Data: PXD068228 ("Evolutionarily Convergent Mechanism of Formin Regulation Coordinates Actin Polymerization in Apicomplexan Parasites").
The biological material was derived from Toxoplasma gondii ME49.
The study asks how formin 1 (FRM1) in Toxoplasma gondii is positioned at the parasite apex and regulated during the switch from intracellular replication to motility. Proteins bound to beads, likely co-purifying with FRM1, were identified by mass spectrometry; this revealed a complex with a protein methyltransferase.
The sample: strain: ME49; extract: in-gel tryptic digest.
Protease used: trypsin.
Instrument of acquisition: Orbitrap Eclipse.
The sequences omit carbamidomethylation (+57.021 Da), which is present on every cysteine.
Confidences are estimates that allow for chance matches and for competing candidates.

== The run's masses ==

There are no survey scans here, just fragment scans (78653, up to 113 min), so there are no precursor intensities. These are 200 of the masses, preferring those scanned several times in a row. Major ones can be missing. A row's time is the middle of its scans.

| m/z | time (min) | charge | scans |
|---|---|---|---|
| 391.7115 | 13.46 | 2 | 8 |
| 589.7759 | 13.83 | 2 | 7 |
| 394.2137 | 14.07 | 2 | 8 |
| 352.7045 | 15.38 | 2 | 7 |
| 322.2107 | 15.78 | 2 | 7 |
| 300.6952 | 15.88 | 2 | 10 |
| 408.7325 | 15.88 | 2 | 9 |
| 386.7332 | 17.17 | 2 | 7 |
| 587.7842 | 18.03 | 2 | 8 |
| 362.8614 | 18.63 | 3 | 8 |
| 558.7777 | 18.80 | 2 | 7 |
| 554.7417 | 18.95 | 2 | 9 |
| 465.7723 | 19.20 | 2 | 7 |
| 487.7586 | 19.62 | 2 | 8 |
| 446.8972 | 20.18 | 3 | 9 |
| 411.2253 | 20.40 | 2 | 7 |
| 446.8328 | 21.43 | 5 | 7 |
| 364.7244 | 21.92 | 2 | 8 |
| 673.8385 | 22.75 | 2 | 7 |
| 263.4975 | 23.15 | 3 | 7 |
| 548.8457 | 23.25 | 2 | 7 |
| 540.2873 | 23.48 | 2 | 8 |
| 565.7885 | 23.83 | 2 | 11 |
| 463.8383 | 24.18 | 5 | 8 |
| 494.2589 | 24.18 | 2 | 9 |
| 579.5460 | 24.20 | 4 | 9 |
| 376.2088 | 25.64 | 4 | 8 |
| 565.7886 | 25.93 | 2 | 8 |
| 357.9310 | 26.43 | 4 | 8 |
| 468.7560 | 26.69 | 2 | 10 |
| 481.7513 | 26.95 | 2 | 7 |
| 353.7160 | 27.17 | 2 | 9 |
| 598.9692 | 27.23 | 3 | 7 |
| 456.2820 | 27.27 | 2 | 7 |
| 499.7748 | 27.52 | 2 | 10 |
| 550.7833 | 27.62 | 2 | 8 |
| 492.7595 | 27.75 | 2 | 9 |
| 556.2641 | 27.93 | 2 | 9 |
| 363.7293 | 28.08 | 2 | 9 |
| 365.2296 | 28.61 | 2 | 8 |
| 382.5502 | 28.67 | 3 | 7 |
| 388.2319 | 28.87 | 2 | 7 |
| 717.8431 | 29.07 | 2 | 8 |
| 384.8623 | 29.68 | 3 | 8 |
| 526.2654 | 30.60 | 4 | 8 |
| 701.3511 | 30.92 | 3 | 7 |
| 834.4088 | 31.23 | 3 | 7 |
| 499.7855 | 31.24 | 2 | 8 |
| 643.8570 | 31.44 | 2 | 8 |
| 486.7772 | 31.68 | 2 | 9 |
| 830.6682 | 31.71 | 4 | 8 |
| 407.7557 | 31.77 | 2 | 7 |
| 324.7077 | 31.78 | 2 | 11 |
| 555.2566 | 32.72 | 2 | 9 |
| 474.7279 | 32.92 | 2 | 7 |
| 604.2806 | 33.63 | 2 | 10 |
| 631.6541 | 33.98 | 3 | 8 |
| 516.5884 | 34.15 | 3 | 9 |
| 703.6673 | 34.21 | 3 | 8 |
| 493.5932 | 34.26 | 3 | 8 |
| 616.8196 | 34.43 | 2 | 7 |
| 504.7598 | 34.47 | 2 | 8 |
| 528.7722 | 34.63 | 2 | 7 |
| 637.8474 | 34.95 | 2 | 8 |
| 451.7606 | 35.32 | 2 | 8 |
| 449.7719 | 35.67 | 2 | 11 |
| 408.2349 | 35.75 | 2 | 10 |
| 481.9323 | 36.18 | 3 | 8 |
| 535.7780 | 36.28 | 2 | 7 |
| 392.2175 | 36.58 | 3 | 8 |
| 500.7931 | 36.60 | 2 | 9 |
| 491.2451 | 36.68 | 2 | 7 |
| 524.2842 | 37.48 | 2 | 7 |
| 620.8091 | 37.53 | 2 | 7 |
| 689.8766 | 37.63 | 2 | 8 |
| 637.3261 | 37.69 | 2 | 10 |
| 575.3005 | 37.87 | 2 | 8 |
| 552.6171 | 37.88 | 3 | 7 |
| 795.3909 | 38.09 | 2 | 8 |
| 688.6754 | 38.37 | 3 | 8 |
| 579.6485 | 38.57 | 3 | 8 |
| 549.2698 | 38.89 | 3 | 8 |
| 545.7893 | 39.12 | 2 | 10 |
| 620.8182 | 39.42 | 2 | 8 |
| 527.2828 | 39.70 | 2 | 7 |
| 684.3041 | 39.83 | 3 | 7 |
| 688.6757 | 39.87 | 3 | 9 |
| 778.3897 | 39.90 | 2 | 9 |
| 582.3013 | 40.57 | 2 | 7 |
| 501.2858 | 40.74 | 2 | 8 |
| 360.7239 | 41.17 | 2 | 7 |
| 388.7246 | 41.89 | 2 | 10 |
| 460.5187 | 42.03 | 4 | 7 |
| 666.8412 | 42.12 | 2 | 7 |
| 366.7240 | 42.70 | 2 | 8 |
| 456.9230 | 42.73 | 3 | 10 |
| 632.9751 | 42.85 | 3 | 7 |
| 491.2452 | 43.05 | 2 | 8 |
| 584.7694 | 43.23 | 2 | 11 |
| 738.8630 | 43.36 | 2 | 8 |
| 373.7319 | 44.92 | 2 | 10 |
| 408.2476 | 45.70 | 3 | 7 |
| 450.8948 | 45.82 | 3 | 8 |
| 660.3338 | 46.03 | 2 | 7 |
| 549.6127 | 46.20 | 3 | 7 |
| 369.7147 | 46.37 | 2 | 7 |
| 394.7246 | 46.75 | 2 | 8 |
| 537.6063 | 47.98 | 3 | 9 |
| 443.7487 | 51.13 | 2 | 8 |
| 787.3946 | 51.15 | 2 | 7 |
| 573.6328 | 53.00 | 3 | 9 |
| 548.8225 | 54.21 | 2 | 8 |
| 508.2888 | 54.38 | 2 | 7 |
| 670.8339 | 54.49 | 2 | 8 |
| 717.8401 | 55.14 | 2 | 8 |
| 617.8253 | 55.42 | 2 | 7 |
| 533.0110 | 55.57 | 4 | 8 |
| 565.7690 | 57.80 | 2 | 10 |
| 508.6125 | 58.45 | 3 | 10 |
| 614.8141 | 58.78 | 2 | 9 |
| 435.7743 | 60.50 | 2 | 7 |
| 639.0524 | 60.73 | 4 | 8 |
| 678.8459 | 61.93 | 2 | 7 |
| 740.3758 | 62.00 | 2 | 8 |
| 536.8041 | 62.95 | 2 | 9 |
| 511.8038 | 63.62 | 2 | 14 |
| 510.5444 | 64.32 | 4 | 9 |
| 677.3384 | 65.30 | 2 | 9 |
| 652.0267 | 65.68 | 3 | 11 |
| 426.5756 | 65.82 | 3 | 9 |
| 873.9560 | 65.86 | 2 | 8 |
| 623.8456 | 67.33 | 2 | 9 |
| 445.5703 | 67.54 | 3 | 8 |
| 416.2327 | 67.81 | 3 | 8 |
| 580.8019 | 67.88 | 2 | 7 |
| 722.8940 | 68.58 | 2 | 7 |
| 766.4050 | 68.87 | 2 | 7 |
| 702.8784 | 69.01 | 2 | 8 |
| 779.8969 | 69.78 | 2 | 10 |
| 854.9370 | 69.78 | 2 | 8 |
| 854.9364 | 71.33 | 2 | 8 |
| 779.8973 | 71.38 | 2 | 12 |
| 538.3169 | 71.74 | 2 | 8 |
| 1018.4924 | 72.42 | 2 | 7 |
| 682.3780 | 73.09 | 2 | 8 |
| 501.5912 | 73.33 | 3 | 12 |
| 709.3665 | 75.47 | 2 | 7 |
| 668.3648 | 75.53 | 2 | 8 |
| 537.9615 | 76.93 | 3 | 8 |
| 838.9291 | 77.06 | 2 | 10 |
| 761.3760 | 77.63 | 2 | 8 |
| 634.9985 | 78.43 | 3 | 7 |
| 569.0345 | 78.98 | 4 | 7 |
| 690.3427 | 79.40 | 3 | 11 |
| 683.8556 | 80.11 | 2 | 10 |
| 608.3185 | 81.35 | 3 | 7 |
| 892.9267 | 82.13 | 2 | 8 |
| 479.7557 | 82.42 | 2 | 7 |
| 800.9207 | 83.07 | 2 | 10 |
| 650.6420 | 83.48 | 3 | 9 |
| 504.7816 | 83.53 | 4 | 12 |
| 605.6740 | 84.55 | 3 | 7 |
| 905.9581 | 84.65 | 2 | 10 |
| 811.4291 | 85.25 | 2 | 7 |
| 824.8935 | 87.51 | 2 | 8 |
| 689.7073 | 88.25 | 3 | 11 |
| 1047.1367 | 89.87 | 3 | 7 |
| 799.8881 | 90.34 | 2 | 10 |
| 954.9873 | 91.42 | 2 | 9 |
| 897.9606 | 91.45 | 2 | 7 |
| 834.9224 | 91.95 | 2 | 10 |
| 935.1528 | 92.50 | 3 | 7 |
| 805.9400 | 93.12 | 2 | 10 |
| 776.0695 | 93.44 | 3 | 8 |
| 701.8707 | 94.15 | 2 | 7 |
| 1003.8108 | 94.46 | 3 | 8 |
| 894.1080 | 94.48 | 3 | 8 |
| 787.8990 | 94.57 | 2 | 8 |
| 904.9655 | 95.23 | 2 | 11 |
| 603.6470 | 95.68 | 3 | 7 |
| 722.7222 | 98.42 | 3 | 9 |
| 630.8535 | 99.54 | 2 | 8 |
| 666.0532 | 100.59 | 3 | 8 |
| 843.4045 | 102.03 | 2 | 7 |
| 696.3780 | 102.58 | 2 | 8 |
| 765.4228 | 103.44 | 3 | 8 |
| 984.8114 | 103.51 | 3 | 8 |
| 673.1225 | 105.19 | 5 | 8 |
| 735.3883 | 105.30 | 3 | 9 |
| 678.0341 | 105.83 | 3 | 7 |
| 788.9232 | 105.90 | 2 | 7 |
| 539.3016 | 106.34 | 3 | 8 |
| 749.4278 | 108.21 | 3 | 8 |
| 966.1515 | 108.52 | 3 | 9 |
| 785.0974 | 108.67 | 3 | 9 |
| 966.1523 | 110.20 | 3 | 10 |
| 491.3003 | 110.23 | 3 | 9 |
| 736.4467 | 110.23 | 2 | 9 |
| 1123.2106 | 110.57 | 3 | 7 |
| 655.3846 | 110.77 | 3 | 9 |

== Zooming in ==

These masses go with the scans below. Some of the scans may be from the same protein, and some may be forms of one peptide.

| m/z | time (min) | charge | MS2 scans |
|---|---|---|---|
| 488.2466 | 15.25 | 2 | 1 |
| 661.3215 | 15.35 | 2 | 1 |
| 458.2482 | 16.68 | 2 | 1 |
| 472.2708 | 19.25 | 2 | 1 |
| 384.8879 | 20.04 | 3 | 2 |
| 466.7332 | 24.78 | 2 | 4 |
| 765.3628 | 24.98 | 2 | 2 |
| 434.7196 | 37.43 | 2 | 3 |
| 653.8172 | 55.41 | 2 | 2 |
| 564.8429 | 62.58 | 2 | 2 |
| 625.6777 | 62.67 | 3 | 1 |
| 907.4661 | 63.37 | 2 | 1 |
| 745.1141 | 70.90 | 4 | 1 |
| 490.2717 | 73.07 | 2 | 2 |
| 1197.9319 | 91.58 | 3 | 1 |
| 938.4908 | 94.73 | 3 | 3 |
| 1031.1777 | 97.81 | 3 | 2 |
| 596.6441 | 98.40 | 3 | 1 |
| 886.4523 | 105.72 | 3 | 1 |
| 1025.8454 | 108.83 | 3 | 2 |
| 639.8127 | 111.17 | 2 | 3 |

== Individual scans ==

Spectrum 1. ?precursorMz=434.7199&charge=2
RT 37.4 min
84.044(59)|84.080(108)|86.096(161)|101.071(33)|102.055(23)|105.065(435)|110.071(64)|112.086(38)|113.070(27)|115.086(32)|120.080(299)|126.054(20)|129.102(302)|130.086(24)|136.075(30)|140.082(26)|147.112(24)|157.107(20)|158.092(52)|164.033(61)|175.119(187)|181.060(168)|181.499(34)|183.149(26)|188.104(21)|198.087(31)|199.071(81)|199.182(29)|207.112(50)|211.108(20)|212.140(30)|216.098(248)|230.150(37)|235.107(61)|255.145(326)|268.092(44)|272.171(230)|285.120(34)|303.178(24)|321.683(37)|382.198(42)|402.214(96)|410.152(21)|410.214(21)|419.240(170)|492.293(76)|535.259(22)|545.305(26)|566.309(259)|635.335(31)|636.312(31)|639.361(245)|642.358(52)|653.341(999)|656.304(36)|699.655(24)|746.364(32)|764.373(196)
Assignment: SQSFFPR 0.99
Source protein: Glycosylphosphatidylinositol anchor attachment protein 1 (TGME49_319300, S8GHZ6)
Explained peaks: 175.119 = y1; 272.171 = y2; 419.240 = y3; 566.309 = y4; 653.341 = y5; 216.098 = b2; 157.107 = y1-H2O; 158.092 = y1-NH3; 255.145 = y2-NH3; 402.214 = y3-NH3; 635.335 = y5-H2O; 636.312 = y5-NH3; 764.373 = y6-NH3; 382.198 = y6-H2O++; 198.087 = b2-H2O; 199.071 = b2-NH3; 285.120 = b3-H2O; 188.104 = a2; 207.112 = internal SF-CO; 235.107 = internal SF; 84.044 = imm(Q-NH3); 101.071 = imm(Q); 112.086 = imm(R-NH3); 120.080 = imm(F)

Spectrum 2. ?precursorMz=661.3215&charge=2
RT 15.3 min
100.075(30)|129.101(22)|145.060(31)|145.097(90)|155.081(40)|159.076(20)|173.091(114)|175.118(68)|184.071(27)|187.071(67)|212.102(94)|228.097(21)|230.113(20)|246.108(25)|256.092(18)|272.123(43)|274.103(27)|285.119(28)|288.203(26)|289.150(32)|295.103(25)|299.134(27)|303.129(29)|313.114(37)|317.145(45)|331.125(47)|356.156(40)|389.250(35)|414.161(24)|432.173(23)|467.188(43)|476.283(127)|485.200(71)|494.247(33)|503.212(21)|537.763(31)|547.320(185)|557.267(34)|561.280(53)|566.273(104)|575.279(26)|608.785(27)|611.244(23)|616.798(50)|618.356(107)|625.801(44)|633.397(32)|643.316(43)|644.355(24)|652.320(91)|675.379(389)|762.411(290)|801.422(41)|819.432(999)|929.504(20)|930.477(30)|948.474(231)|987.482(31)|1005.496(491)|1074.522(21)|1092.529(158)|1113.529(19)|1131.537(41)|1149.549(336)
Assignment: ATGSGEGSGAASTLR 0.99
Source protein: Glycosylphosphatidylinositol anchor attachment protein 1 (TGME49_319300, S8GHZ6)
Explained peaks: 175.118 = y1; 288.203 = y2; 389.250 = y3; 476.283 = y4; 547.320 = y5; 618.356 = y6; 675.379 = y7; 762.411 = y8; 819.432 = y9; 948.474 = y10; 1005.496 = y11; 1092.529 = y12; 1149.549 = y13; 575.279 = y13++; 625.801 = y14++; 173.091 = b2; 230.113 = b3; 317.145 = b4; 503.212 = b6; 801.422 = y9-H2O; 987.482 = y11-H2O; 494.247 = y11-H2O++; 1074.522 = y12-H2O; 537.763 = y12-H2O++; 1131.537 = y13-H2O; 566.273 = y13-H2O++; 616.798 = y14-H2O++; 155.081 = b2-H2O; 212.102 = b3-H2O; 299.134 = b4-H2O; 356.156 = b5-H2O; 485.200 = b6-H2O; 145.097 = a2; 289.150 = a4; 652.320 = parent-H2O++; 145.060 = internal GS; 159.076 = internal TG; 187.071 = internal GE; 228.097 = internal TGS-H2O; 246.108 = internal TGS; 256.092 = internal SGE-H2O; 274.103 = internal SGE; 303.129 = internal TGSG; 331.125 = internal GSGE

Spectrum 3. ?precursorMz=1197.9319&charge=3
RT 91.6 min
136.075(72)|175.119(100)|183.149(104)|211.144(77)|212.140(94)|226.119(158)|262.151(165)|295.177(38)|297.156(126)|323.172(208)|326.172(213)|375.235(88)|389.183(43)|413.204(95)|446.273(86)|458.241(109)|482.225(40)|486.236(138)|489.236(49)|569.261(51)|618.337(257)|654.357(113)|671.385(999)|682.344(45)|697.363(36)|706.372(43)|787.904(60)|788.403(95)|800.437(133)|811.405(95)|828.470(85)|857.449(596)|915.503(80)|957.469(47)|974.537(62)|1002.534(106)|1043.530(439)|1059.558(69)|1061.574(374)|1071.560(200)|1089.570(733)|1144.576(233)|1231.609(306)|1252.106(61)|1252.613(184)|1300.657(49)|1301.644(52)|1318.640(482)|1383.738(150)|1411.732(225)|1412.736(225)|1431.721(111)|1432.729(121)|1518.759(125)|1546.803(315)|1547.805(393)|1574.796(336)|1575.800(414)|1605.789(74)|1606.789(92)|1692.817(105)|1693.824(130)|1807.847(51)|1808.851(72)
Assignment: AGSVFRPLSSSPPQYPLDSSSLSSTWGEPQALSR 0.99
Source protein: Glycosylphosphatidylinositol anchor attachment protein 1 (TGME49_319300, S8GHZ6)
Explained peaks: 175.119 = y1; 262.151 = y2; 375.235 = y3; 446.273 = y4; 671.385 = y6; 857.449 = y8; 1043.530 = y9; 1144.576 = y10; 1231.609 = y11; 1318.640 = y12; 1431.721 = y13; 1518.759 = y14; 1605.789 = y15; 1692.817 = y16; 1807.847 = y17; 1252.106 = y23++; 618.337 = b6; 828.470 = b8; 915.503 = b9; 1002.534 = b10; 1089.570 = b11; 1411.732 = b14; 706.372 = b14++; 1574.796 = b15; 787.904 = b15++; 654.357 = y6-NH3; 297.156 = b4-H2O; 1071.560 = b11-H2O; 697.363 = b14-H2O++; 974.537 = a10; 1061.574 = a11; 1383.738 = a14; 1546.803 = a15; 183.149 = internal PL-CO; 211.144 = internal PL; 226.119 = internal PQ; 323.172 = internal PPQ; 326.172 = internal PLD; 389.183 = internal PQY; 413.204 = internal PLDS; 486.236 = internal PPQY; 489.236 = internal YPLD; 136.075 = imm(Y); 788.403 = b15++ M+1; 1412.736 = b14 M+1; 1432.729 = y13 M+1; 1547.805 = a15 M+1; 1575.800 = b15 M+1; 1606.789 = y15 M+1; 1693.824 = y16 M+1; 1808.851 = y17 M+1

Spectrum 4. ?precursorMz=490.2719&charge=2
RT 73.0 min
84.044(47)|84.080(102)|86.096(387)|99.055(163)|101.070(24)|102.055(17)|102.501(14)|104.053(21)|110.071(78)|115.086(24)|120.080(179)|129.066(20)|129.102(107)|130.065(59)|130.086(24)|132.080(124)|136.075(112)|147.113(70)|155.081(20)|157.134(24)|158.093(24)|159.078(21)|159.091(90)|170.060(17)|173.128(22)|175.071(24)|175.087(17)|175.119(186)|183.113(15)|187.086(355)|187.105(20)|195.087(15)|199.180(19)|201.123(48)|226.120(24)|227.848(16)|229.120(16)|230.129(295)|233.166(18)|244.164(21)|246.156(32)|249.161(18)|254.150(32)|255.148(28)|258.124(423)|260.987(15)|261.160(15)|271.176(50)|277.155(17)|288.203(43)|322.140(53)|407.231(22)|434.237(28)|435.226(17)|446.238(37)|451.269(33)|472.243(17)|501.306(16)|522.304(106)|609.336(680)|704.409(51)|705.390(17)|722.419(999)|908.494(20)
Assignment: AWLSAYIR 0.99
Source protein: Glycosylphosphatidylinositol anchor attachment protein 1 (TGME49_319300, S8GHZ6)
Explained peaks: 175.119 = y1; 288.203 = y2; 451.269 = y3; 522.304 = y4; 609.336 = y5; 722.419 = y6; 908.494 = y7; 258.124 = b2; 158.093 = y1-NH3; 271.176 = y2-NH3; 434.237 = y3-NH3; 704.409 = y6-H2O; 705.390 = y6-NH3; 446.238 = y7-NH3++; 230.129 = a2; 159.078 = internal SA; 173.128 = internal LS-CO; 183.113 = internal LS-H2O; 201.123 = internal LS; 249.161 = internal YI-CO; 277.155 = internal YI; 322.140 = internal SAY; 435.226 = internal LSAY; 86.096 = imm(L/I); 136.075 = imm(Y); 159.091 = imm(W)

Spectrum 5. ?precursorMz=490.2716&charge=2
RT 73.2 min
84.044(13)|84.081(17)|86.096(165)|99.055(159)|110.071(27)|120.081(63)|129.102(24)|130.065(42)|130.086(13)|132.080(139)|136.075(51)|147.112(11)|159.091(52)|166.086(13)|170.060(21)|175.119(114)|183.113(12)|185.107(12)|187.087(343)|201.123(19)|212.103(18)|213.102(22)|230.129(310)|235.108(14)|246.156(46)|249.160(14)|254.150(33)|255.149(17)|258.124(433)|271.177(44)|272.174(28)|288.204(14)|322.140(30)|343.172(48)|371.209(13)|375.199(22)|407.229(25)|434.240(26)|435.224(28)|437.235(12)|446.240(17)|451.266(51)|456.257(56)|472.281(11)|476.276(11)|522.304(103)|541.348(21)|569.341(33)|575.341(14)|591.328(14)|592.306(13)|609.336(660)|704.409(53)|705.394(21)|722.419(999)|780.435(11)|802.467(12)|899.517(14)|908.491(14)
Same precursor as scan 4 and at about the same time. Recurring here: scan 4's b2, y1, y2, y3, y4, y5, y6 and y7.
Assignment: AWLSAYIR 0.99
Source protein: Glycosylphosphatidylinositol anchor attachment protein 1 (TGME49_319300, S8GHZ6)
Explained peaks: 175.119 = y1; 288.204 = y2; 451.266 = y3; 522.304 = y4; 609.336 = y5; 722.419 = y6; 908.491 = y7; 258.124 = b2; 371.209 = b3; 271.177 = y2-NH3; 434.240 = y3-NH3; 591.328 = y5-H2O; 592.306 = y5-NH3; 704.409 = y6-H2O; 705.394 = y6-NH3; 446.240 = y7-NH3++; 230.129 = a2; 183.113 = internal LS-H2O; 201.123 = internal LS; 235.108 = internal AY; 322.140 = internal SAY; 435.224 = internal LSAY; 86.096 = imm(L/I); 136.075 = imm(Y); 159.091 = imm(W)

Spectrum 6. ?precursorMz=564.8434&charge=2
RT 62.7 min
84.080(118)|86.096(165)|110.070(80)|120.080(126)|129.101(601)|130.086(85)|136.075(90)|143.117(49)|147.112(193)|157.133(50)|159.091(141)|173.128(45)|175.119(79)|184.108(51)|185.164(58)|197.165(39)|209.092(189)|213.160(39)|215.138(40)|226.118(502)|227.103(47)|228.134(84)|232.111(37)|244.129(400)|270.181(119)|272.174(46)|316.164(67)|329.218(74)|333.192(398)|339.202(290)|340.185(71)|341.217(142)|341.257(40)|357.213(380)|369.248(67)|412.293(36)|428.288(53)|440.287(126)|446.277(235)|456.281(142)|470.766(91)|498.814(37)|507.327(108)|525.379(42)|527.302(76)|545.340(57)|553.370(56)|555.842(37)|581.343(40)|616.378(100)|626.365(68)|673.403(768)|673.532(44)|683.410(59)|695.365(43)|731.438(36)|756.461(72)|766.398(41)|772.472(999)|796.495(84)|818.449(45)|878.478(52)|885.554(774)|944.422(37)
Assignment: DKLVGAVLWK 0.99
Source protein: Glycosylphosphatidylinositol anchor attachment protein 1 (TGME49_319300, S8GHZ6)
Explained peaks: 147.112 = y1; 333.192 = y2; 446.277 = y3; 545.340 = y4; 616.378 = y5; 673.403 = y6; 772.472 = y7; 885.554 = y8; 507.327 = y9++; 244.129 = b2; 357.213 = b3; 456.281 = b4; 683.410 = b7; 796.495 = b8; 129.101 = y1-H2O; 130.086 = y1-NH3; 316.164 = y2-NH3; 498.814 = y9-NH3++; 226.118 = b2-H2O; 227.103 = b2-NH3; 339.202 = b3-H2O; 340.185 = b3-NH3; 329.218 = a3; 428.288 = a4; 555.842 = parent-H2O++; 185.164 = internal LV-CO; 213.160 = internal LV; 228.134 = internal VGA; 270.181 = internal LVG; 341.217 = internal LVGA; 341.257 = internal KLV; 84.080 = imm(K-NH3); 86.096 = imm(L/I); 159.091 = imm(W)

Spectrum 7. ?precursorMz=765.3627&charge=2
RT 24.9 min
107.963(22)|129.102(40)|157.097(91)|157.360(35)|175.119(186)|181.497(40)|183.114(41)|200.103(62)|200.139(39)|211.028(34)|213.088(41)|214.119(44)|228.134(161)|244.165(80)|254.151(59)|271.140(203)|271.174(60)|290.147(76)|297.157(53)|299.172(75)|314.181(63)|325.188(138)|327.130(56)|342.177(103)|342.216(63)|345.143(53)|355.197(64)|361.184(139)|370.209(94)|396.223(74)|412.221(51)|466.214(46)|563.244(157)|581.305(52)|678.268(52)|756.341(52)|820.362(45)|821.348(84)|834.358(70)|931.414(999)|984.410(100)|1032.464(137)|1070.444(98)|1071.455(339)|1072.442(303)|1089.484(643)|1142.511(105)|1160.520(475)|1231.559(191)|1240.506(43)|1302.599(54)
Assignment: VGAAAAGTPGVDSDADR 0.99
Source protein: PLU-1 family protein (TGRH88_004610, A0A7J6KE32)
Explained peaks: 175.119 = y1; 290.147 = y2; 361.184 = y3; 563.244 = y5; 678.268 = y6; 834.358 = y8; 931.414 = y9; 466.214 = y9++; 1032.464 = y10; 1089.484 = y11; 1160.520 = y12; 1231.559 = y13; 1302.599 = y14; 157.097 = b2; 228.134 = b3; 299.172 = b4; 370.209 = b5; 1142.511 = y12-H2O; 581.305 = b8-H2O; 129.102 = a2; 200.139 = a3; 342.216 = a5; 200.103 = internal GAA; 214.119 = internal AAA; 254.151 = internal PGV; 271.140 = internal GAAA; 355.197 = internal TPGV

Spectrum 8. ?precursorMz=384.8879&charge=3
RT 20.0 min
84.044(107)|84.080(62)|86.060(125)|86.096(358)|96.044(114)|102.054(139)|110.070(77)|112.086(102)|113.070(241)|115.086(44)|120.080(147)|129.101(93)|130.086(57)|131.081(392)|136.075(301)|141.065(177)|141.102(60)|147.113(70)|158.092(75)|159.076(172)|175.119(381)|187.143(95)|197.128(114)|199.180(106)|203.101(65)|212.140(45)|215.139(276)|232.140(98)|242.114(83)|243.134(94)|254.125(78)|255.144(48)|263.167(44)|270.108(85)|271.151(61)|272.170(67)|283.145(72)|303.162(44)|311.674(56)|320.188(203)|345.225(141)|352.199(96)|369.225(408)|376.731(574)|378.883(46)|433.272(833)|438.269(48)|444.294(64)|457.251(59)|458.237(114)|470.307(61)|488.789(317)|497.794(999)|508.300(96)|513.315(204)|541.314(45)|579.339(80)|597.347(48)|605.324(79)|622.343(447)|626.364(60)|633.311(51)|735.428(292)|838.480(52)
Assignment: GTELLNRPPR 0.99
Source protein: Glycosylphosphatidylinositol anchor attachment protein 1 (TGME49_319300, S8GHZ6)
Explained peaks: 175.119 = y1; 272.170 = y2; 369.225 = y3; 263.167 = y4++; 320.188 = y5++; 376.731 = y6++; 433.272 = y7++; 497.794 = y8++; 159.076 = b2; 158.092 = y1-NH3; 255.144 = y2-NH3; 352.199 = y3-NH3; 508.300 = y4-NH3; 622.343 = y5-NH3; 311.674 = y5-NH3++; 735.428 = y6-NH3; 488.789 = y8-H2O++; 141.065 = b2-H2O; 270.108 = b3-H2O; 131.081 = a2; 378.883 = parent-H2O+++; 215.139 = internal EL-CO; 243.134 = internal EL; 271.151 = internal NR; 84.044 = imm(E-H2O); 86.096 = imm(L/I); 102.054 = imm(E); 112.086 = imm(R-NH3)

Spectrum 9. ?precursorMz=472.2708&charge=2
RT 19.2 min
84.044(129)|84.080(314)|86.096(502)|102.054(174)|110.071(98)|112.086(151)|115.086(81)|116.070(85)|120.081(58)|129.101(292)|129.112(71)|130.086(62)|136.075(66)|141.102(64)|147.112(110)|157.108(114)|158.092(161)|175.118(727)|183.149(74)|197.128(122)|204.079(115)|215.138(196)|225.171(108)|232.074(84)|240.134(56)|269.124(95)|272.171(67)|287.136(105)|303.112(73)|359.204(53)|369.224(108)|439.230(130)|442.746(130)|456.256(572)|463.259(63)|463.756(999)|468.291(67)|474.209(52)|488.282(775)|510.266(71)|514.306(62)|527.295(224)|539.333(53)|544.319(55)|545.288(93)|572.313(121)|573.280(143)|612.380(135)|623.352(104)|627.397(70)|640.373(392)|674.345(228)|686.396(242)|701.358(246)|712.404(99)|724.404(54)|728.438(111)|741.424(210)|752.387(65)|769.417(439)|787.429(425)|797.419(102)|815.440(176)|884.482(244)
Assignment: RLADALER 0.99
Source protein: Glycosylphosphatidylinositol anchor attachment protein 1 (TGME49_319300, S8GHZ6)
Explained peaks: 175.118 = y1; 488.282 = y4; 674.345 = y6; 787.429 = y7; 456.256 = b4; 527.295 = b5; 640.373 = b6; 769.417 = b7; 157.108 = y1-H2O; 158.092 = y1-NH3; 287.136 = y2-NH3; 439.230 = b4-NH3; 510.266 = b5-NH3; 623.352 = b6-NH3; 752.387 = b7-NH3; 129.112 = a1; 612.380 = a6; 741.424 = a7; 463.259 = parent-H2O++; 463.756 = parent-NH3++; 84.044 = imm(E-H2O); 86.096 = imm(L/I); 102.054 = imm(E); 112.086 = imm(R-NH3)

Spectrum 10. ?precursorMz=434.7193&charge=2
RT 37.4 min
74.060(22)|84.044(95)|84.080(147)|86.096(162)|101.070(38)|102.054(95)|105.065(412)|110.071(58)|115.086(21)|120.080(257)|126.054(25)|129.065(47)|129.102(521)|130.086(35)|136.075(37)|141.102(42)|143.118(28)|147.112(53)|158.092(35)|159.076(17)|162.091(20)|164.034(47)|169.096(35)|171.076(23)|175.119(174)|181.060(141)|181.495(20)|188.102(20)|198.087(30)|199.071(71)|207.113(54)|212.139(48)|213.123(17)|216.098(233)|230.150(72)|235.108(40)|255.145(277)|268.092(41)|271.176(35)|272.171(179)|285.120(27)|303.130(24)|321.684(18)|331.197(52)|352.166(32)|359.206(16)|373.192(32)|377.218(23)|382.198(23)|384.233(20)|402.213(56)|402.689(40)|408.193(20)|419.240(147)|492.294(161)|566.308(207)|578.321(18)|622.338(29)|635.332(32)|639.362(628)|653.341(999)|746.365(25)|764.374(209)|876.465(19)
The same precursor as scan 1 and at about the same time. Recurring here: that scan's b2, y1, y2, y3, y4 and y5.
Assignment: SQSFFPR 0.99
Source protein: Glycosylphosphatidylinositol anchor attachment protein 1 (TGME49_319300, S8GHZ6)
Explained peaks: 175.119 = y1; 272.171 = y2; 419.240 = y3; 566.308 = y4; 653.341 = y5; 216.098 = b2; 303.130 = b3; 158.092 = y1-NH3; 255.145 = y2-NH3; 402.213 = y3-NH3; 635.332 = y5-H2O; 764.374 = y6-NH3; 382.198 = y6-H2O++; 198.087 = b2-H2O; 199.071 = b2-NH3; 285.120 = b3-H2O; 188.102 = a2; 207.113 = internal SF-CO; 235.108 = internal SF; 84.044 = imm(Q-NH3); 101.070 = imm(Q); 120.080 = imm(F)

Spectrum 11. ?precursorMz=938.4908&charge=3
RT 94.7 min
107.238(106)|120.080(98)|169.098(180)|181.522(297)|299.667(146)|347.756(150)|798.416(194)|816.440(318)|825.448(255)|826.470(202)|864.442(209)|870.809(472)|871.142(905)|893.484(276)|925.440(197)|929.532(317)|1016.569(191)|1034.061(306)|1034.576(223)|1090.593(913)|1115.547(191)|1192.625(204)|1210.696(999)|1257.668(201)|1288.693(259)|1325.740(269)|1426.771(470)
Assignment: TAAGEGFPASLGGATVTDPAILWETPKR 0.90
Source protein: Glycosylphosphatidylinositol anchor attachment protein 1 (TGME49_319300, S8GHZ6)
Explained peaks: 816.440 = y6; 929.532 = y7; 1210.696 = y10; 1325.740 = y11; 1426.771 = y12; 1090.593 = y21++; 1192.625 = y23++; 169.098 = internal PA; 120.080 = imm(F)

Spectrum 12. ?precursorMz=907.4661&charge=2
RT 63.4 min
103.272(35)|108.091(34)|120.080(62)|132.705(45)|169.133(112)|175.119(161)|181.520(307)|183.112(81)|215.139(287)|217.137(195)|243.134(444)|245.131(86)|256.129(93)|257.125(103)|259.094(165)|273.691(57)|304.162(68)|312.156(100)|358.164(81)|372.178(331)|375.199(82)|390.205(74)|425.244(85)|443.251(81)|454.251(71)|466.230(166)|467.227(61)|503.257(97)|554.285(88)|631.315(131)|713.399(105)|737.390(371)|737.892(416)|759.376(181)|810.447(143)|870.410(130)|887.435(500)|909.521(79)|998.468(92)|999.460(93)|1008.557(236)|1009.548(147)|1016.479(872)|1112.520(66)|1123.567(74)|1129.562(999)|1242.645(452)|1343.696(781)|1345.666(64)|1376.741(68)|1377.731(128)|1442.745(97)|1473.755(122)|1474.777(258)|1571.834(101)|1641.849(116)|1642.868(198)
Assignment: LEEVTLLEQQQQAER 0.99
Source protein: PLU-1 family protein (TGRH88_004610, A0A7J6KE32)
Explained peaks: 175.119 = y1; 304.162 = y2; 375.199 = y3; 503.257 = y4; 631.315 = y5; 759.376 = y6; 887.435 = y7; 1016.479 = y8; 1129.562 = y9; 1242.645 = y10; 1343.696 = y11; 243.134 = b2; 372.178 = b3; 870.410 = y7-NH3; 998.468 = y8-H2O; 999.460 = y8-NH3; 554.285 = b5-H2O; 215.139 = a2; 257.125 = internal QQ; 259.094 = internal EE; 358.164 = internal EEV; 443.251 = internal EVTL

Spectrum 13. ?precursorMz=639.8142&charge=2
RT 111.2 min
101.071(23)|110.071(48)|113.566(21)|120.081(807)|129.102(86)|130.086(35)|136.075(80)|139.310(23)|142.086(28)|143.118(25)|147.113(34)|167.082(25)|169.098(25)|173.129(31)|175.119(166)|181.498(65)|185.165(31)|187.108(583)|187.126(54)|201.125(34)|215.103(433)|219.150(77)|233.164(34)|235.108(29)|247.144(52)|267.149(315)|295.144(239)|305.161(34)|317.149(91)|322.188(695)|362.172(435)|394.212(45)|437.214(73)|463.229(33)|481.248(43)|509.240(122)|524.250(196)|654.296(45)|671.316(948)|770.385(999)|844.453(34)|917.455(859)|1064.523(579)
Assignment: DVFFVFSDFR 0.99
Source protein: Glycosylphosphatidylinositol anchor attachment protein 1 (TGME49_319300, S8GHZ6)
Explained peaks: 175.119 = y1; 322.188 = y2; 437.214 = y3; 524.250 = y4; 671.316 = y5; 770.385 = y6; 917.455 = y7; 1064.523 = y8; 215.103 = b2; 362.172 = b3; 509.240 = b4; 305.161 = y2-NH3; 654.296 = y5-NH3; 187.108 = a2; 481.248 = a4; 219.150 = internal VF-CO; 235.108 = internal FS; 247.144 = internal VF; 267.149 = internal FF-CO; 295.144 = internal FF; 394.212 = internal VFF; 120.081 = imm(F)

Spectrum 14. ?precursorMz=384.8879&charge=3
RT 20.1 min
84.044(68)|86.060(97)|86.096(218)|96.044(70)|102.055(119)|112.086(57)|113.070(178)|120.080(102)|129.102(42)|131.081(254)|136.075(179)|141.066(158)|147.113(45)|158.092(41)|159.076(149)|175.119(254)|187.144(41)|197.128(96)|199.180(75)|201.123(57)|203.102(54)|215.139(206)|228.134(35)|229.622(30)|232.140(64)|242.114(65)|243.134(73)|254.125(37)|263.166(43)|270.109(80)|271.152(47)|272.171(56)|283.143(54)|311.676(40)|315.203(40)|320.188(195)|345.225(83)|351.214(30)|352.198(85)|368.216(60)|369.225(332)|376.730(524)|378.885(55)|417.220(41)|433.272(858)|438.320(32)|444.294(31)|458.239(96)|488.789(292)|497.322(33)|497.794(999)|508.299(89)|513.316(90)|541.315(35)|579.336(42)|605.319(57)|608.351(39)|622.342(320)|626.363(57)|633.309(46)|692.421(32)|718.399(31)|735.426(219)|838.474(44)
The same precursor as scan 8 and at about the same time. The peaks in common include that scan's y1, y2, y3, y4++, y5++, y6++, y7++ and y8++.
Assignment: GTELLNRPPR 0.99
Source protein: Glycosylphosphatidylinositol anchor attachment protein 1 (TGME49_319300, S8GHZ6)
Explained peaks: 175.119 = y1; 272.171 = y2; 369.225 = y3; 263.166 = y4++; 320.188 = y5++; 376.730 = y6++; 433.272 = y7++; 497.794 = y8++; 159.076 = b2; 158.092 = y1-NH3; 351.214 = y3-H2O; 352.198 = y3-NH3; 508.299 = y4-NH3; 622.342 = y5-NH3; 311.676 = y5-NH3++; 735.426 = y6-NH3; 368.216 = y6-NH3++; 488.789 = y8-H2O++; 141.066 = b2-H2O; 270.109 = b3-H2O; 131.081 = a2; 378.885 = parent-H2O+++; 215.139 = internal EL-CO; 228.134 = internal LN; 243.134 = internal EL; 271.152 = internal NR; 497.322 = internal LLNR; 84.044 = imm(E-H2O); 86.096 = imm(L/I); 102.055 = imm(E); 112.086 = imm(R-NH3)

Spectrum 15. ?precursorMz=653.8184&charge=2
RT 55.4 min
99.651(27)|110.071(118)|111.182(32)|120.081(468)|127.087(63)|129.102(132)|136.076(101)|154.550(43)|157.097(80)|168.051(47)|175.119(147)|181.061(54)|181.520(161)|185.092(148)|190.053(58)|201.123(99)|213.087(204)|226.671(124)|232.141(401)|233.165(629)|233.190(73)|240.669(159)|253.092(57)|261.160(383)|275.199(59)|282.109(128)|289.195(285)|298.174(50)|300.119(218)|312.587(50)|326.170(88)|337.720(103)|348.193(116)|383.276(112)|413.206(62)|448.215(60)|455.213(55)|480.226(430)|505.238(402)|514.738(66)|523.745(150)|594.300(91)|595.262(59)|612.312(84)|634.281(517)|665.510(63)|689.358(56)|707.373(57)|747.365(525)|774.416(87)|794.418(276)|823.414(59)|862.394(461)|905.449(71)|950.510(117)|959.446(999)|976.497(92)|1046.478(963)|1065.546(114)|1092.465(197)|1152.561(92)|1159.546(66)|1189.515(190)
Assignment: FLSPDIEGTDGR 0.99
Source protein: Glycosylphosphatidylinositol anchor attachment protein 1 (TGME49_319300, S8GHZ6)
Explained peaks: 175.119 = y1; 232.141 = y2; 448.215 = y4; 505.238 = y5; 634.281 = y6; 747.365 = y7; 862.394 = y8; 959.446 = y9; 480.226 = y9++; 1046.478 = y10; 523.745 = y10++; 261.160 = b2; 348.193 = b3; 514.738 = y10-H2O++; 233.165 = a2; 157.097 = internal SP-CO; 185.092 = internal SP; 201.123 = internal LS; 213.087 = internal PD; 282.109 = internal SPD-H2O; 300.119 = internal SPD; 326.170 = internal PDI; 413.206 = internal LSPD; 455.213 = internal PDIE; 120.081 = imm(F)

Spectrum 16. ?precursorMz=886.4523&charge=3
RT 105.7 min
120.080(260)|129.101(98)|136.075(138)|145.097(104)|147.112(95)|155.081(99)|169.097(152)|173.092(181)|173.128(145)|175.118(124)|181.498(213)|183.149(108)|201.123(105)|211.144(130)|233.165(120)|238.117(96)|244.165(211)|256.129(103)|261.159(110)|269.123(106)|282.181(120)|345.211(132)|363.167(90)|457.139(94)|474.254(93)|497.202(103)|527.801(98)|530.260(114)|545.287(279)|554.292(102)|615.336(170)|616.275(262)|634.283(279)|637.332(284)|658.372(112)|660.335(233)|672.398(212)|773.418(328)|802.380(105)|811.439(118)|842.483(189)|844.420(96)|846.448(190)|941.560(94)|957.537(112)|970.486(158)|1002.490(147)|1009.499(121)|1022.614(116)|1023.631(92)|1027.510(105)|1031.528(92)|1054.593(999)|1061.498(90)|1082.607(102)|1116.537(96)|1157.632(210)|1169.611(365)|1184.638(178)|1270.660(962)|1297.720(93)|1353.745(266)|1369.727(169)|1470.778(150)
Compared with scan 11, this peptide measures about 156.12 Da lighter. Shifted by that mass: that scan's y6 to 660.335 (y5 here), y7 to 773.418 (y6 here), y10 to 1054.593 (y9 here), y11 to 1169.611 (y10 here), y12 to 1270.660 (y11 here).
Assignment: TAAGEGFPASLGGATVTDPAILWETPK 0.99
Source protein: Glycosylphosphatidylinositol anchor attachment protein 1 (TGME49_319300, S8GHZ6)
Explained peaks: 147.112 = y1; 244.165 = y2; 345.211 = y3; 474.254 = y4; 660.335 = y5; 773.418 = y6; 957.537 = y8; 1054.593 = y9; 527.801 = y9++; 1169.611 = y10; 1270.660 = y11; 1369.727 = y12; 1470.778 = y13; 173.092 = b2; 634.283 = b7; 802.380 = b9; 1002.490 = b11; 1116.537 = b13; 129.101 = y1-H2O; 155.081 = b2-H2O; 616.275 = b7-H2O; 145.097 = a2; 169.097 = internal PA; 173.128 = internal SL-CO; 201.123 = internal SL; 238.117 = internal PAS-H2O; 256.129 = internal PAS; 282.181 = internal PAI; 530.260 = internal LWET; 120.080 = imm(F)

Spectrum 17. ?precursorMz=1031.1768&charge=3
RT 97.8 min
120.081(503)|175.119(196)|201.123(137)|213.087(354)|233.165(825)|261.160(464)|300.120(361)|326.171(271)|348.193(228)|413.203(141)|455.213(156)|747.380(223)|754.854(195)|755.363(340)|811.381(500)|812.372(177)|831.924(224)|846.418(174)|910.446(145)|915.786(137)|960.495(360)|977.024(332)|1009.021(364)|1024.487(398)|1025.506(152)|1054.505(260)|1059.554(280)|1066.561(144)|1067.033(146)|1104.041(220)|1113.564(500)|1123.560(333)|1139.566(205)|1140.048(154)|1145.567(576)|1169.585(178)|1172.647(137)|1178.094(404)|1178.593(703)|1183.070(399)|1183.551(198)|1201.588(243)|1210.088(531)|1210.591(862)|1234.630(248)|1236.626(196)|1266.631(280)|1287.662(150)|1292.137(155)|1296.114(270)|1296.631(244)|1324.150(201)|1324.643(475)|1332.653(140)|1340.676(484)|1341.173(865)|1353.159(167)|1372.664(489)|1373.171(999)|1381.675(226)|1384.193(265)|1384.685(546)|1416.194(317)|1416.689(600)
Relative to scan 15, the neutral mass is about 1784.89 Da heavier. The peaks in common include scan 15's b2, b3 and y1. Moved by the same mass, divided by the ion's charge: that scan's y9++ to 1372.664 (y25++ here), y10++ to 1416.194 (y26++ here).
Assignment: FLSPDIEGTDGRLPNQDIVNVFM[+15.9949]AEAAR 0.90
Source protein: Glycosylphosphatidylinositol anchor attachment protein 1 (TGME49_319300, S8GHZ6)
Explained peaks: 175.119 = y1; 811.381 = y7; 910.446 = y8; 1024.487 = y9; 1123.560 = y10; 1009.021 = y18++; 1145.567 = y21++; 1210.088 = y22++; 1266.631 = y23++; 1324.150 = y24++; 1372.664 = y25++; 1416.194 = y26++; 261.160 = b2; 348.193 = b3; 747.380 = y7-CH4SO; 960.495 = y9-CH4SO; 1059.554 = y10-CH4SO; 1172.647 = y11-CH4SO; 977.024 = y18-CH4SO++; 1113.564 = y21-CH4SO++; 1178.094 = y22-CH4SO++; 1201.588 = y22-NH3++; 1234.630 = y23-CH4SO++; 1292.137 = y24-CH4SO++; 1340.676 = y25-CH4SO++; 1384.193 = y26-CH4SO++; 1384.685 = b13-NH3; 233.165 = a2; 1025.506 = parent-NH3+++; 300.120 = internal SPD; 326.171 = internal PDI; 413.203 = internal LSPD; 455.213 = internal PDIE; 120.081 = imm(F); 1178.593 = y22-CH4SO++ M+1; 1210.591 = y22++ M+1; 1324.643 = y24++ M+1; 1341.173 = y25-CH4SO++ M+1; 1373.171 = y25++ M+1; 1416.689 = y26++ M+1

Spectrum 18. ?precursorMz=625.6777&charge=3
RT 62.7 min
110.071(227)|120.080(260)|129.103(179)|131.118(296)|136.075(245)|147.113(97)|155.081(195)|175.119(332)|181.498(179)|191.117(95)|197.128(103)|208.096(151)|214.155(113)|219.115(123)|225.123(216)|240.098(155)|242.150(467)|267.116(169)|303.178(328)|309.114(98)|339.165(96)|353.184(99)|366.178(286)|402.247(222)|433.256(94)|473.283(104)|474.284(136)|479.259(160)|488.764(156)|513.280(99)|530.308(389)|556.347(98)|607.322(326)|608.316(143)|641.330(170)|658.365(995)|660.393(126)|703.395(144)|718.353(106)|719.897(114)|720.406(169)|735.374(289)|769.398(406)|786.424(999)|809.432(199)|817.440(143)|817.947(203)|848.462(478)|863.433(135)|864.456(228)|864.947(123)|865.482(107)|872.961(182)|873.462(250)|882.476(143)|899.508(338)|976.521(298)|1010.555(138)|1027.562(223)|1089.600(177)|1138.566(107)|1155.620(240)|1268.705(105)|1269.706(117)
Assignment: LQLDHLQQLQQQVQR 0.99
Source protein: PLU-1 family protein (TGRH88_004610, A0A7J6KE32)
Explained peaks: 175.119 = y1; 303.178 = y2; 402.247 = y3; 530.308 = y4; 658.365 = y5; 786.424 = y6; 899.508 = y7; 1027.562 = y8; 1155.620 = y9; 1268.705 = y10; 703.395 = y11++; 817.440 = y13++; 242.150 = b2; 607.322 = b5; 720.406 = b6; 848.462 = b7; 976.521 = b8; 488.764 = b8++; 1089.600 = b9; 513.280 = y4-NH3; 641.330 = y5-NH3; 769.398 = y6-NH3; 882.476 = y7-NH3; 872.961 = y14-NH3++; 225.123 = b2-NH3; 214.155 = a2; 366.178 = internal LDH; 479.259 = internal LDHL; 110.071 = imm(H); 817.947 = y13++ M+1; 873.462 = y14-NH3++ M+1; 1269.706 = y10 M+1

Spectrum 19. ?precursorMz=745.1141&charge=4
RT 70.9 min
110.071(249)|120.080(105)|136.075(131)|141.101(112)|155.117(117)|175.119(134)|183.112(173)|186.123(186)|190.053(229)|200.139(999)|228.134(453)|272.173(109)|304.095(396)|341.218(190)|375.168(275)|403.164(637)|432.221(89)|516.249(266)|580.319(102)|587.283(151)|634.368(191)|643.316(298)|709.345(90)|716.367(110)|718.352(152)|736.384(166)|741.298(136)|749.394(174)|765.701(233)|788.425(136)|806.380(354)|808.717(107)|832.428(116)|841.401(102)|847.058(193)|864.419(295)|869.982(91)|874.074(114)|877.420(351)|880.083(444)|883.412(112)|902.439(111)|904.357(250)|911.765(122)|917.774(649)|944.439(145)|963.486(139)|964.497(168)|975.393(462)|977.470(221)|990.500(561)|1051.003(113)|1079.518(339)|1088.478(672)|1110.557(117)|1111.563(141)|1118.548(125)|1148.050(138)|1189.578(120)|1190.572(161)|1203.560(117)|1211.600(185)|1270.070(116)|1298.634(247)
Assignment: NLIVDEHGFSHGVHHSTFVDDAQIFR 0.90
Source protein: Glycosylphosphatidylinositol anchor attachment protein 1 (TGME49_319300, S8GHZ6)
Explained peaks: 175.119 = y1; 634.368 = y5; 749.394 = y6; 864.419 = y7; 963.486 = y8; 1110.557 = y9; 1211.600 = y10; 1298.634 = y11; 718.352 = y12++; 228.134 = b2; 341.218 = b3; 709.345 = y12-H2O++; 1203.560 = y21-NH3++; 200.139 = a2; 110.071 = imm(H); 120.080 = imm(F); 964.497 = y8 M+1; 1111.563 = y9 M+1

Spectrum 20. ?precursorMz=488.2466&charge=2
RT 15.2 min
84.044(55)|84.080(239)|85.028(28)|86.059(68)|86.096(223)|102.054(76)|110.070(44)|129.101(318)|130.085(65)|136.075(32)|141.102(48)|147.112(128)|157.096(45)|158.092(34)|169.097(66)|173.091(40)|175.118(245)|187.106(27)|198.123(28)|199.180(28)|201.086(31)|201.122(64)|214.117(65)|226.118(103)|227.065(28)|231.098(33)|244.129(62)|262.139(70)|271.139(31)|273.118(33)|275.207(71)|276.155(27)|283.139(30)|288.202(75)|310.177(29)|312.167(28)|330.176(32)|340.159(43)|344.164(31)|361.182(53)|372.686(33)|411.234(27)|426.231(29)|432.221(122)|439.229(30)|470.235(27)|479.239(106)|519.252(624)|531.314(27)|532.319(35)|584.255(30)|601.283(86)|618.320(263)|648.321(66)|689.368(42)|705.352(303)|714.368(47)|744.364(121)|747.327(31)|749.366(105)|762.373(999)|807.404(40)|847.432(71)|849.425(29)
Assignment: GGVGSVSAADR 0.99
Source protein: PLU-1 family protein (TGRH88_004610, A0A7J6KE32)
Explained peaks: 175.118 = y1; 361.182 = y3; 432.221 = y4; 519.252 = y5; 618.320 = y6; 705.352 = y7; 762.373 = y8; 214.117 = b3; 271.139 = b4; 158.092 = y1-NH3; 273.118 = y2-NH3; 744.364 = y8-H2O; 372.686 = y8-H2O++; 340.159 = b5-H2O; 439.229 = b6-H2O; 479.239 = parent-H2O++; 129.101 = internal GV-CO; 157.096 = internal GV; 169.097 = internal SV-H2O; 187.106 = internal SV; 226.118 = internal VGS-H2O; 244.129 = internal VGS

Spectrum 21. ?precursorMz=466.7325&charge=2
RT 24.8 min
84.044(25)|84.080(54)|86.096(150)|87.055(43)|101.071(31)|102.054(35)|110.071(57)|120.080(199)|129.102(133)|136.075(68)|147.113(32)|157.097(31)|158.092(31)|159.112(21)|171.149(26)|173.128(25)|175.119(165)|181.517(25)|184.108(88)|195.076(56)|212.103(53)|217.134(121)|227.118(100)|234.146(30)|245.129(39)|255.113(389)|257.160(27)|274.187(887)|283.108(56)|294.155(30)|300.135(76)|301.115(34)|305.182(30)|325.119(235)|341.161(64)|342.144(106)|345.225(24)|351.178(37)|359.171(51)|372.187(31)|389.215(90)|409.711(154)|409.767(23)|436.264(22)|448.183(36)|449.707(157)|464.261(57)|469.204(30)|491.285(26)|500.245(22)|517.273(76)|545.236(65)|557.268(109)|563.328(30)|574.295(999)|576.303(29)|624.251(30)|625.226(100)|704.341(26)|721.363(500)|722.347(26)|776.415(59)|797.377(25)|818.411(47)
Assignment: NPFGQDVR 0.99
Source protein: Glycosylphosphatidylinositol anchor attachment protein 1 (TGME49_319300, S8GHZ6)
Explained peaks: 175.119 = y1; 274.187 = y2; 389.215 = y3; 517.273 = y4; 574.295 = y5; 721.363 = y6; 818.411 = y7; 409.711 = y7++; 212.103 = b2; 359.171 = b3; 158.092 = y1-NH3; 257.160 = y2-NH3; 372.187 = y3-NH3; 500.245 = y4-NH3; 557.268 = y5-NH3; 704.341 = y6-NH3; 195.076 = b2-NH3; 341.161 = b3-H2O; 342.144 = b3-NH3; 87.055 = a1; 184.108 = a2; 217.134 = internal PF-CO; 245.129 = internal PF; 301.115 = internal GQD; 448.183 = internal FGQD; 545.236 = internal PFGQD; 84.044 = imm(Q-NH3); 101.071 = imm(Q); 120.080 = imm(F)
Likely co-fragmented peptide: GHVGIVNACSVASK/3 at m/z 466.91, with 147.113 = y1; 234.146 = y2; 294.155 = b3; 305.182 = y3; 351.178 = b4; 464.261 = b5; 491.285 = y5; 563.328 = b6; 722.347 = y7

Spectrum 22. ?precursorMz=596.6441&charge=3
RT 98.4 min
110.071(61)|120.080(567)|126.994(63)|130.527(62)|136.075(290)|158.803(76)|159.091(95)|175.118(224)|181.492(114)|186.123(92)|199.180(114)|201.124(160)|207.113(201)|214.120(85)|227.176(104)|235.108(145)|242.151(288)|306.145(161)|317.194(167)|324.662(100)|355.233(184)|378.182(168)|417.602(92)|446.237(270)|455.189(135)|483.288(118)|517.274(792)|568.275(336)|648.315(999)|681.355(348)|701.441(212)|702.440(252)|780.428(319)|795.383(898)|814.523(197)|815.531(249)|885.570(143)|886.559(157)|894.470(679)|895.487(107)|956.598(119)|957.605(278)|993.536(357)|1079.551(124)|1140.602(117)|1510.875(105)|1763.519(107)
Assignment: LPNQDIVNVFMAEAAR 0.99
Source protein: Glycosylphosphatidylinositol anchor attachment protein 1 (TGME49_319300, S8GHZ6)
Explained peaks: 175.118 = y1; 317.194 = y3; 446.237 = y4; 517.274 = y5; 648.315 = y6; 324.662 = y6++; 795.383 = y7; 568.275 = b5; 681.355 = b6; 780.428 = b7; 894.470 = b8; 993.536 = b9; 1140.602 = b10; 186.123 = internal VN-CO; 214.120 = internal VN; 378.182 = internal VFM; 455.189 = internal PNQD; 120.080 = imm(F)

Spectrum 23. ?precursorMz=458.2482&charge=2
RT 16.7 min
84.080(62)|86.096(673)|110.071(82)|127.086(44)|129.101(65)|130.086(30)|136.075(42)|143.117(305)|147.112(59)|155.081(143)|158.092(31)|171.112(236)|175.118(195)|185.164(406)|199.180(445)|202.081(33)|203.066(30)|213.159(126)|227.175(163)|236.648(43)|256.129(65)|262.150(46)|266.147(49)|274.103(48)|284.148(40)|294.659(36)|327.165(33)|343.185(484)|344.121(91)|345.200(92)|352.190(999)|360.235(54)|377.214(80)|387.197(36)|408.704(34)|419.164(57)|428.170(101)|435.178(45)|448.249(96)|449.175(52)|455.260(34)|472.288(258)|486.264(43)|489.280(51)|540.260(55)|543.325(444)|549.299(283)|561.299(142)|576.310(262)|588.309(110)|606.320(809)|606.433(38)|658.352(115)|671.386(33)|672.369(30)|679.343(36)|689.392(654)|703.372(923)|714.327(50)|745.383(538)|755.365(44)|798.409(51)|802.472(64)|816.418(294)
Assignment: VASDAPLSR 0.99
Source protein: Glycosylphosphatidylinositol anchor attachment protein 1 (TGME49_319300, S8GHZ6)
Explained peaks: 175.118 = y1; 262.150 = y2; 472.288 = y4; 236.648 = y4++; 543.325 = y5; 658.352 = y6; 745.383 = y7; 816.418 = y8; 171.112 = b2; 158.092 = y1-NH3; 455.260 = y4-NH3; 798.409 = y8-H2O; 143.117 = a2; 274.103 = internal ASD; 86.096 = imm(L/I)
Likely co-fragmented peptide: LVPGTATTR/2 at m/z 458.27, with 213.159 = b2; 377.214 = y3; 448.249 = y4; 549.299 = y5; 606.320 = y6; 703.372 = y7

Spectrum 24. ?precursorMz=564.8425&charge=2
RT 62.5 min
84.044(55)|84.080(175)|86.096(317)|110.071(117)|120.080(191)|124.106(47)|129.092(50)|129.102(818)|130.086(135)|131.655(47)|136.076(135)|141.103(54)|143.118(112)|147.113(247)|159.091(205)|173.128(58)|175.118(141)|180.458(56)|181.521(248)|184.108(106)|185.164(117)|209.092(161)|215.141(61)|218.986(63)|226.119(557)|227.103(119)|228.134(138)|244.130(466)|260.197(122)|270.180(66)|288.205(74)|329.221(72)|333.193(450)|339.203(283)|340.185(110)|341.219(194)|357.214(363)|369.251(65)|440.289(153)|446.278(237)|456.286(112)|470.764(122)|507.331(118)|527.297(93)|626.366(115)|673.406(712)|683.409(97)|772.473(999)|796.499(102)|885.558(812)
Same precursor as scan 6 and at about the same time. Recurring here: scan 6's b8, y1, y2, y3, y6, y7, y8 and y9++.
Assignment: DKLVGAVLWK 0.99
Source protein: Glycosylphosphatidylinositol anchor attachment protein 1 (TGME49_319300, S8GHZ6)
Explained peaks: 147.113 = y1; 333.193 = y2; 446.278 = y3; 673.406 = y6; 772.473 = y7; 885.558 = y8; 507.331 = y9++; 244.130 = b2; 357.214 = b3; 456.286 = b4; 683.409 = b7; 796.499 = b8; 129.102 = y1-H2O; 130.086 = y1-NH3; 226.119 = b2-H2O; 227.103 = b2-NH3; 339.203 = b3-H2O; 340.185 = b3-NH3; 329.221 = a3; 228.134 = internal VGA; 270.180 = internal LVG; 341.219 = internal LVGA; 84.080 = imm(K-NH3); 86.096 = imm(L/I); 159.091 = imm(W)

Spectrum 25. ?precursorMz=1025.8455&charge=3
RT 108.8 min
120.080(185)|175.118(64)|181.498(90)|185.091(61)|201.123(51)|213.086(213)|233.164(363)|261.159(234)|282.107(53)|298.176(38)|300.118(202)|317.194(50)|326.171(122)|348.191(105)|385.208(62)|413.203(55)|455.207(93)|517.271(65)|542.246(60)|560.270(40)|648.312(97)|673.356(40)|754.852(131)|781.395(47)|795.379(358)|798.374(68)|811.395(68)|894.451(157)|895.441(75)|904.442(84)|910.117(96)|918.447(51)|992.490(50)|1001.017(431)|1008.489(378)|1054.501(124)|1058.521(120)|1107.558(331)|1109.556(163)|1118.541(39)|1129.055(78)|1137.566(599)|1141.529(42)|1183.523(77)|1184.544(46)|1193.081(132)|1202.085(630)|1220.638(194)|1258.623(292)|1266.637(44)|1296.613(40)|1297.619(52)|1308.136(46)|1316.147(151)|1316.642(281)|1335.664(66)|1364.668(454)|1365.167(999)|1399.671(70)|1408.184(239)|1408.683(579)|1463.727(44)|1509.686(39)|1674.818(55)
Against scan 17, the neutral mass is about 15.99 Da lighter. Shared peaks include scan 17's b2, b3 and y1. Moved by the same mass, divided by the ion's charge: scan 17's y7 to 795.379, y8 to 894.451, y9 to 1008.489, y10 to 1107.558, y18++ to 1001.017.
Assignment: FLSPDIEGTDGRLPNQDIVNVFMAEAAR 0.99
Source protein: Glycosylphosphatidylinositol anchor attachment protein 1 (TGME49_319300, S8GHZ6)
Explained peaks: 175.118 = y1; 317.194 = y3; 517.271 = y5; 648.312 = y6; 795.379 = y7; 894.451 = y8; 1008.489 = y9; 1107.558 = y10; 1220.638 = y11; 1335.664 = y12; 1463.727 = y13; 1674.818 = y15; 1001.017 = y18++; 1058.521 = y19++; 1137.566 = y21++; 1202.085 = y22++; 1258.623 = y23++; 1316.147 = y24++; 1364.668 = y25++; 910.117 = y25+++; 1408.184 = y26++; 261.159 = b2; 348.191 = b3; 560.270 = b5; 673.356 = b6; 1129.055 = y21-NH3++; 1193.081 = y22-H2O++; 1399.671 = y26-NH3++; 233.164 = a2; 185.091 = internal SP; 201.123 = internal LS; 213.086 = internal PD; 282.107 = internal SPD-H2O; 298.176 = internal LSP; 300.118 = internal SPD; 326.171 = internal PDI; 413.203 = internal LSPD; 120.080 = imm(F); 1316.642 = y24++ M+1; 1365.167 = y25++ M+1; 1408.683 = y26++ M+1

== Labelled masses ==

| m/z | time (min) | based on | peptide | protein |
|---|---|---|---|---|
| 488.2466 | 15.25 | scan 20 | GGVGSVSAADR | PLU-1 family protein (A0A7J6KE32) |
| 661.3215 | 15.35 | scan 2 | ATGSGEGSGAASTLR | Glycosylphosphatidylinositol anchor attachment protein 1 (S8GHZ6) |
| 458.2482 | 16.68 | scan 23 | VASDAPLSR | Glycosylphosphatidylinositol anchor attachment protein 1 (S8GHZ6) |
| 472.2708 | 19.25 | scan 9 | RLADALER | Glycosylphosphatidylinositol anchor attachment protein 1 (S8GHZ6) |
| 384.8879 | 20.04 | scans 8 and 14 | GTELLNRPPR | Glycosylphosphatidylinositol anchor attachment protein 1 (S8GHZ6) |
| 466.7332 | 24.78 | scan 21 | NPFGQDVR | Glycosylphosphatidylinositol anchor attachment protein 1 (S8GHZ6) |
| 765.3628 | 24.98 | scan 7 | VGAAAAGTPGVDSDADR | PLU-1 family protein (A0A7J6KE32) |
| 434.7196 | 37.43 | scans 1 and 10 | SQSFFPR | Glycosylphosphatidylinositol anchor attachment protein 1 (S8GHZ6) |
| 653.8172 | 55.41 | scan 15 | FLSPDIEGTDGR | Glycosylphosphatidylinositol anchor attachment protein 1 (S8GHZ6) |
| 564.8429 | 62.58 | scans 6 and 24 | DKLVGAVLWK | Glycosylphosphatidylinositol anchor attachment protein 1 (S8GHZ6) |
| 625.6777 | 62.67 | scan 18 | LQLDHLQQLQQQVQR | PLU-1 family protein (A0A7J6KE32) |
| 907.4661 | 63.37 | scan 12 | LEEVTLLEQQQQAER | PLU-1 family protein (A0A7J6KE32) |
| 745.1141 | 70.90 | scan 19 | NLIVDEHGFSHGVHHSTFVDDAQIFR | Glycosylphosphatidylinositol anchor attachment protein 1 (S8GHZ6) |
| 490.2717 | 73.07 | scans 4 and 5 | AWLSAYIR | Glycosylphosphatidylinositol anchor attachment protein 1 (S8GHZ6) |
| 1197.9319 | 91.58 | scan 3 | AGSVFRPLSSSPPQYPLDSSSLSSTWGEPQALSR | Glycosylphosphatidylinositol anchor attachment protein 1 (S8GHZ6) |
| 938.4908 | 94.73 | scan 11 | TAAGEGFPASLGGATVTDPAILWETPKR | Glycosylphosphatidylinositol anchor attachment protein 1 (S8GHZ6) |
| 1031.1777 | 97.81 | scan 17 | FLSPDIEGTDGRLPNQDIVNVFM[+15.9949]AEAAR | Glycosylphosphatidylinositol anchor attachment protein 1 (S8GHZ6) |
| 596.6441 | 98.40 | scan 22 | LPNQDIVNVFMAEAAR | Glycosylphosphatidylinositol anchor attachment protein 1 (S8GHZ6) |
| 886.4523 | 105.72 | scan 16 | TAAGEGFPASLGGATVTDPAILWETPK | Glycosylphosphatidylinositol anchor attachment protein 1 (S8GHZ6) |
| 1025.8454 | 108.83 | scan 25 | FLSPDIEGTDGRLPNQDIVNVFMAEAAR | Glycosylphosphatidylinositol anchor attachment protein 1 (S8GHZ6) |
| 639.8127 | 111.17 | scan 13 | DVFFVFSDFR | Glycosylphosphatidylinositol anchor attachment protein 1 (S8GHZ6) |

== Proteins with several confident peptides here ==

- Scans 1, 2, 3, 4, 5, 6, 8, 9, 10, 11, 13, 14, 15, 16, 17, 19, 21, 22, 23, 24 and 25: 16 peptides of Glycosylphosphatidylinositol anchor attachment protein 1 (TGME49_319300, S8GHZ6). These scans cover residues 35-42, 49-58, 83-108, 143-157, 202-211, 334-343, 352-366, 391-418, 469-477, 633-660, 675-682 and 911-944 of its 1011 residues.
- Scans 7, 12, 18 and 20: 4 peptides of PLU-1 family protein (TGRH88_004610, A0A7J6KE32). These scans cover residues 7625-7639, 7760-7776, 7876-7886 and 8012-8026 of its 8088 residues.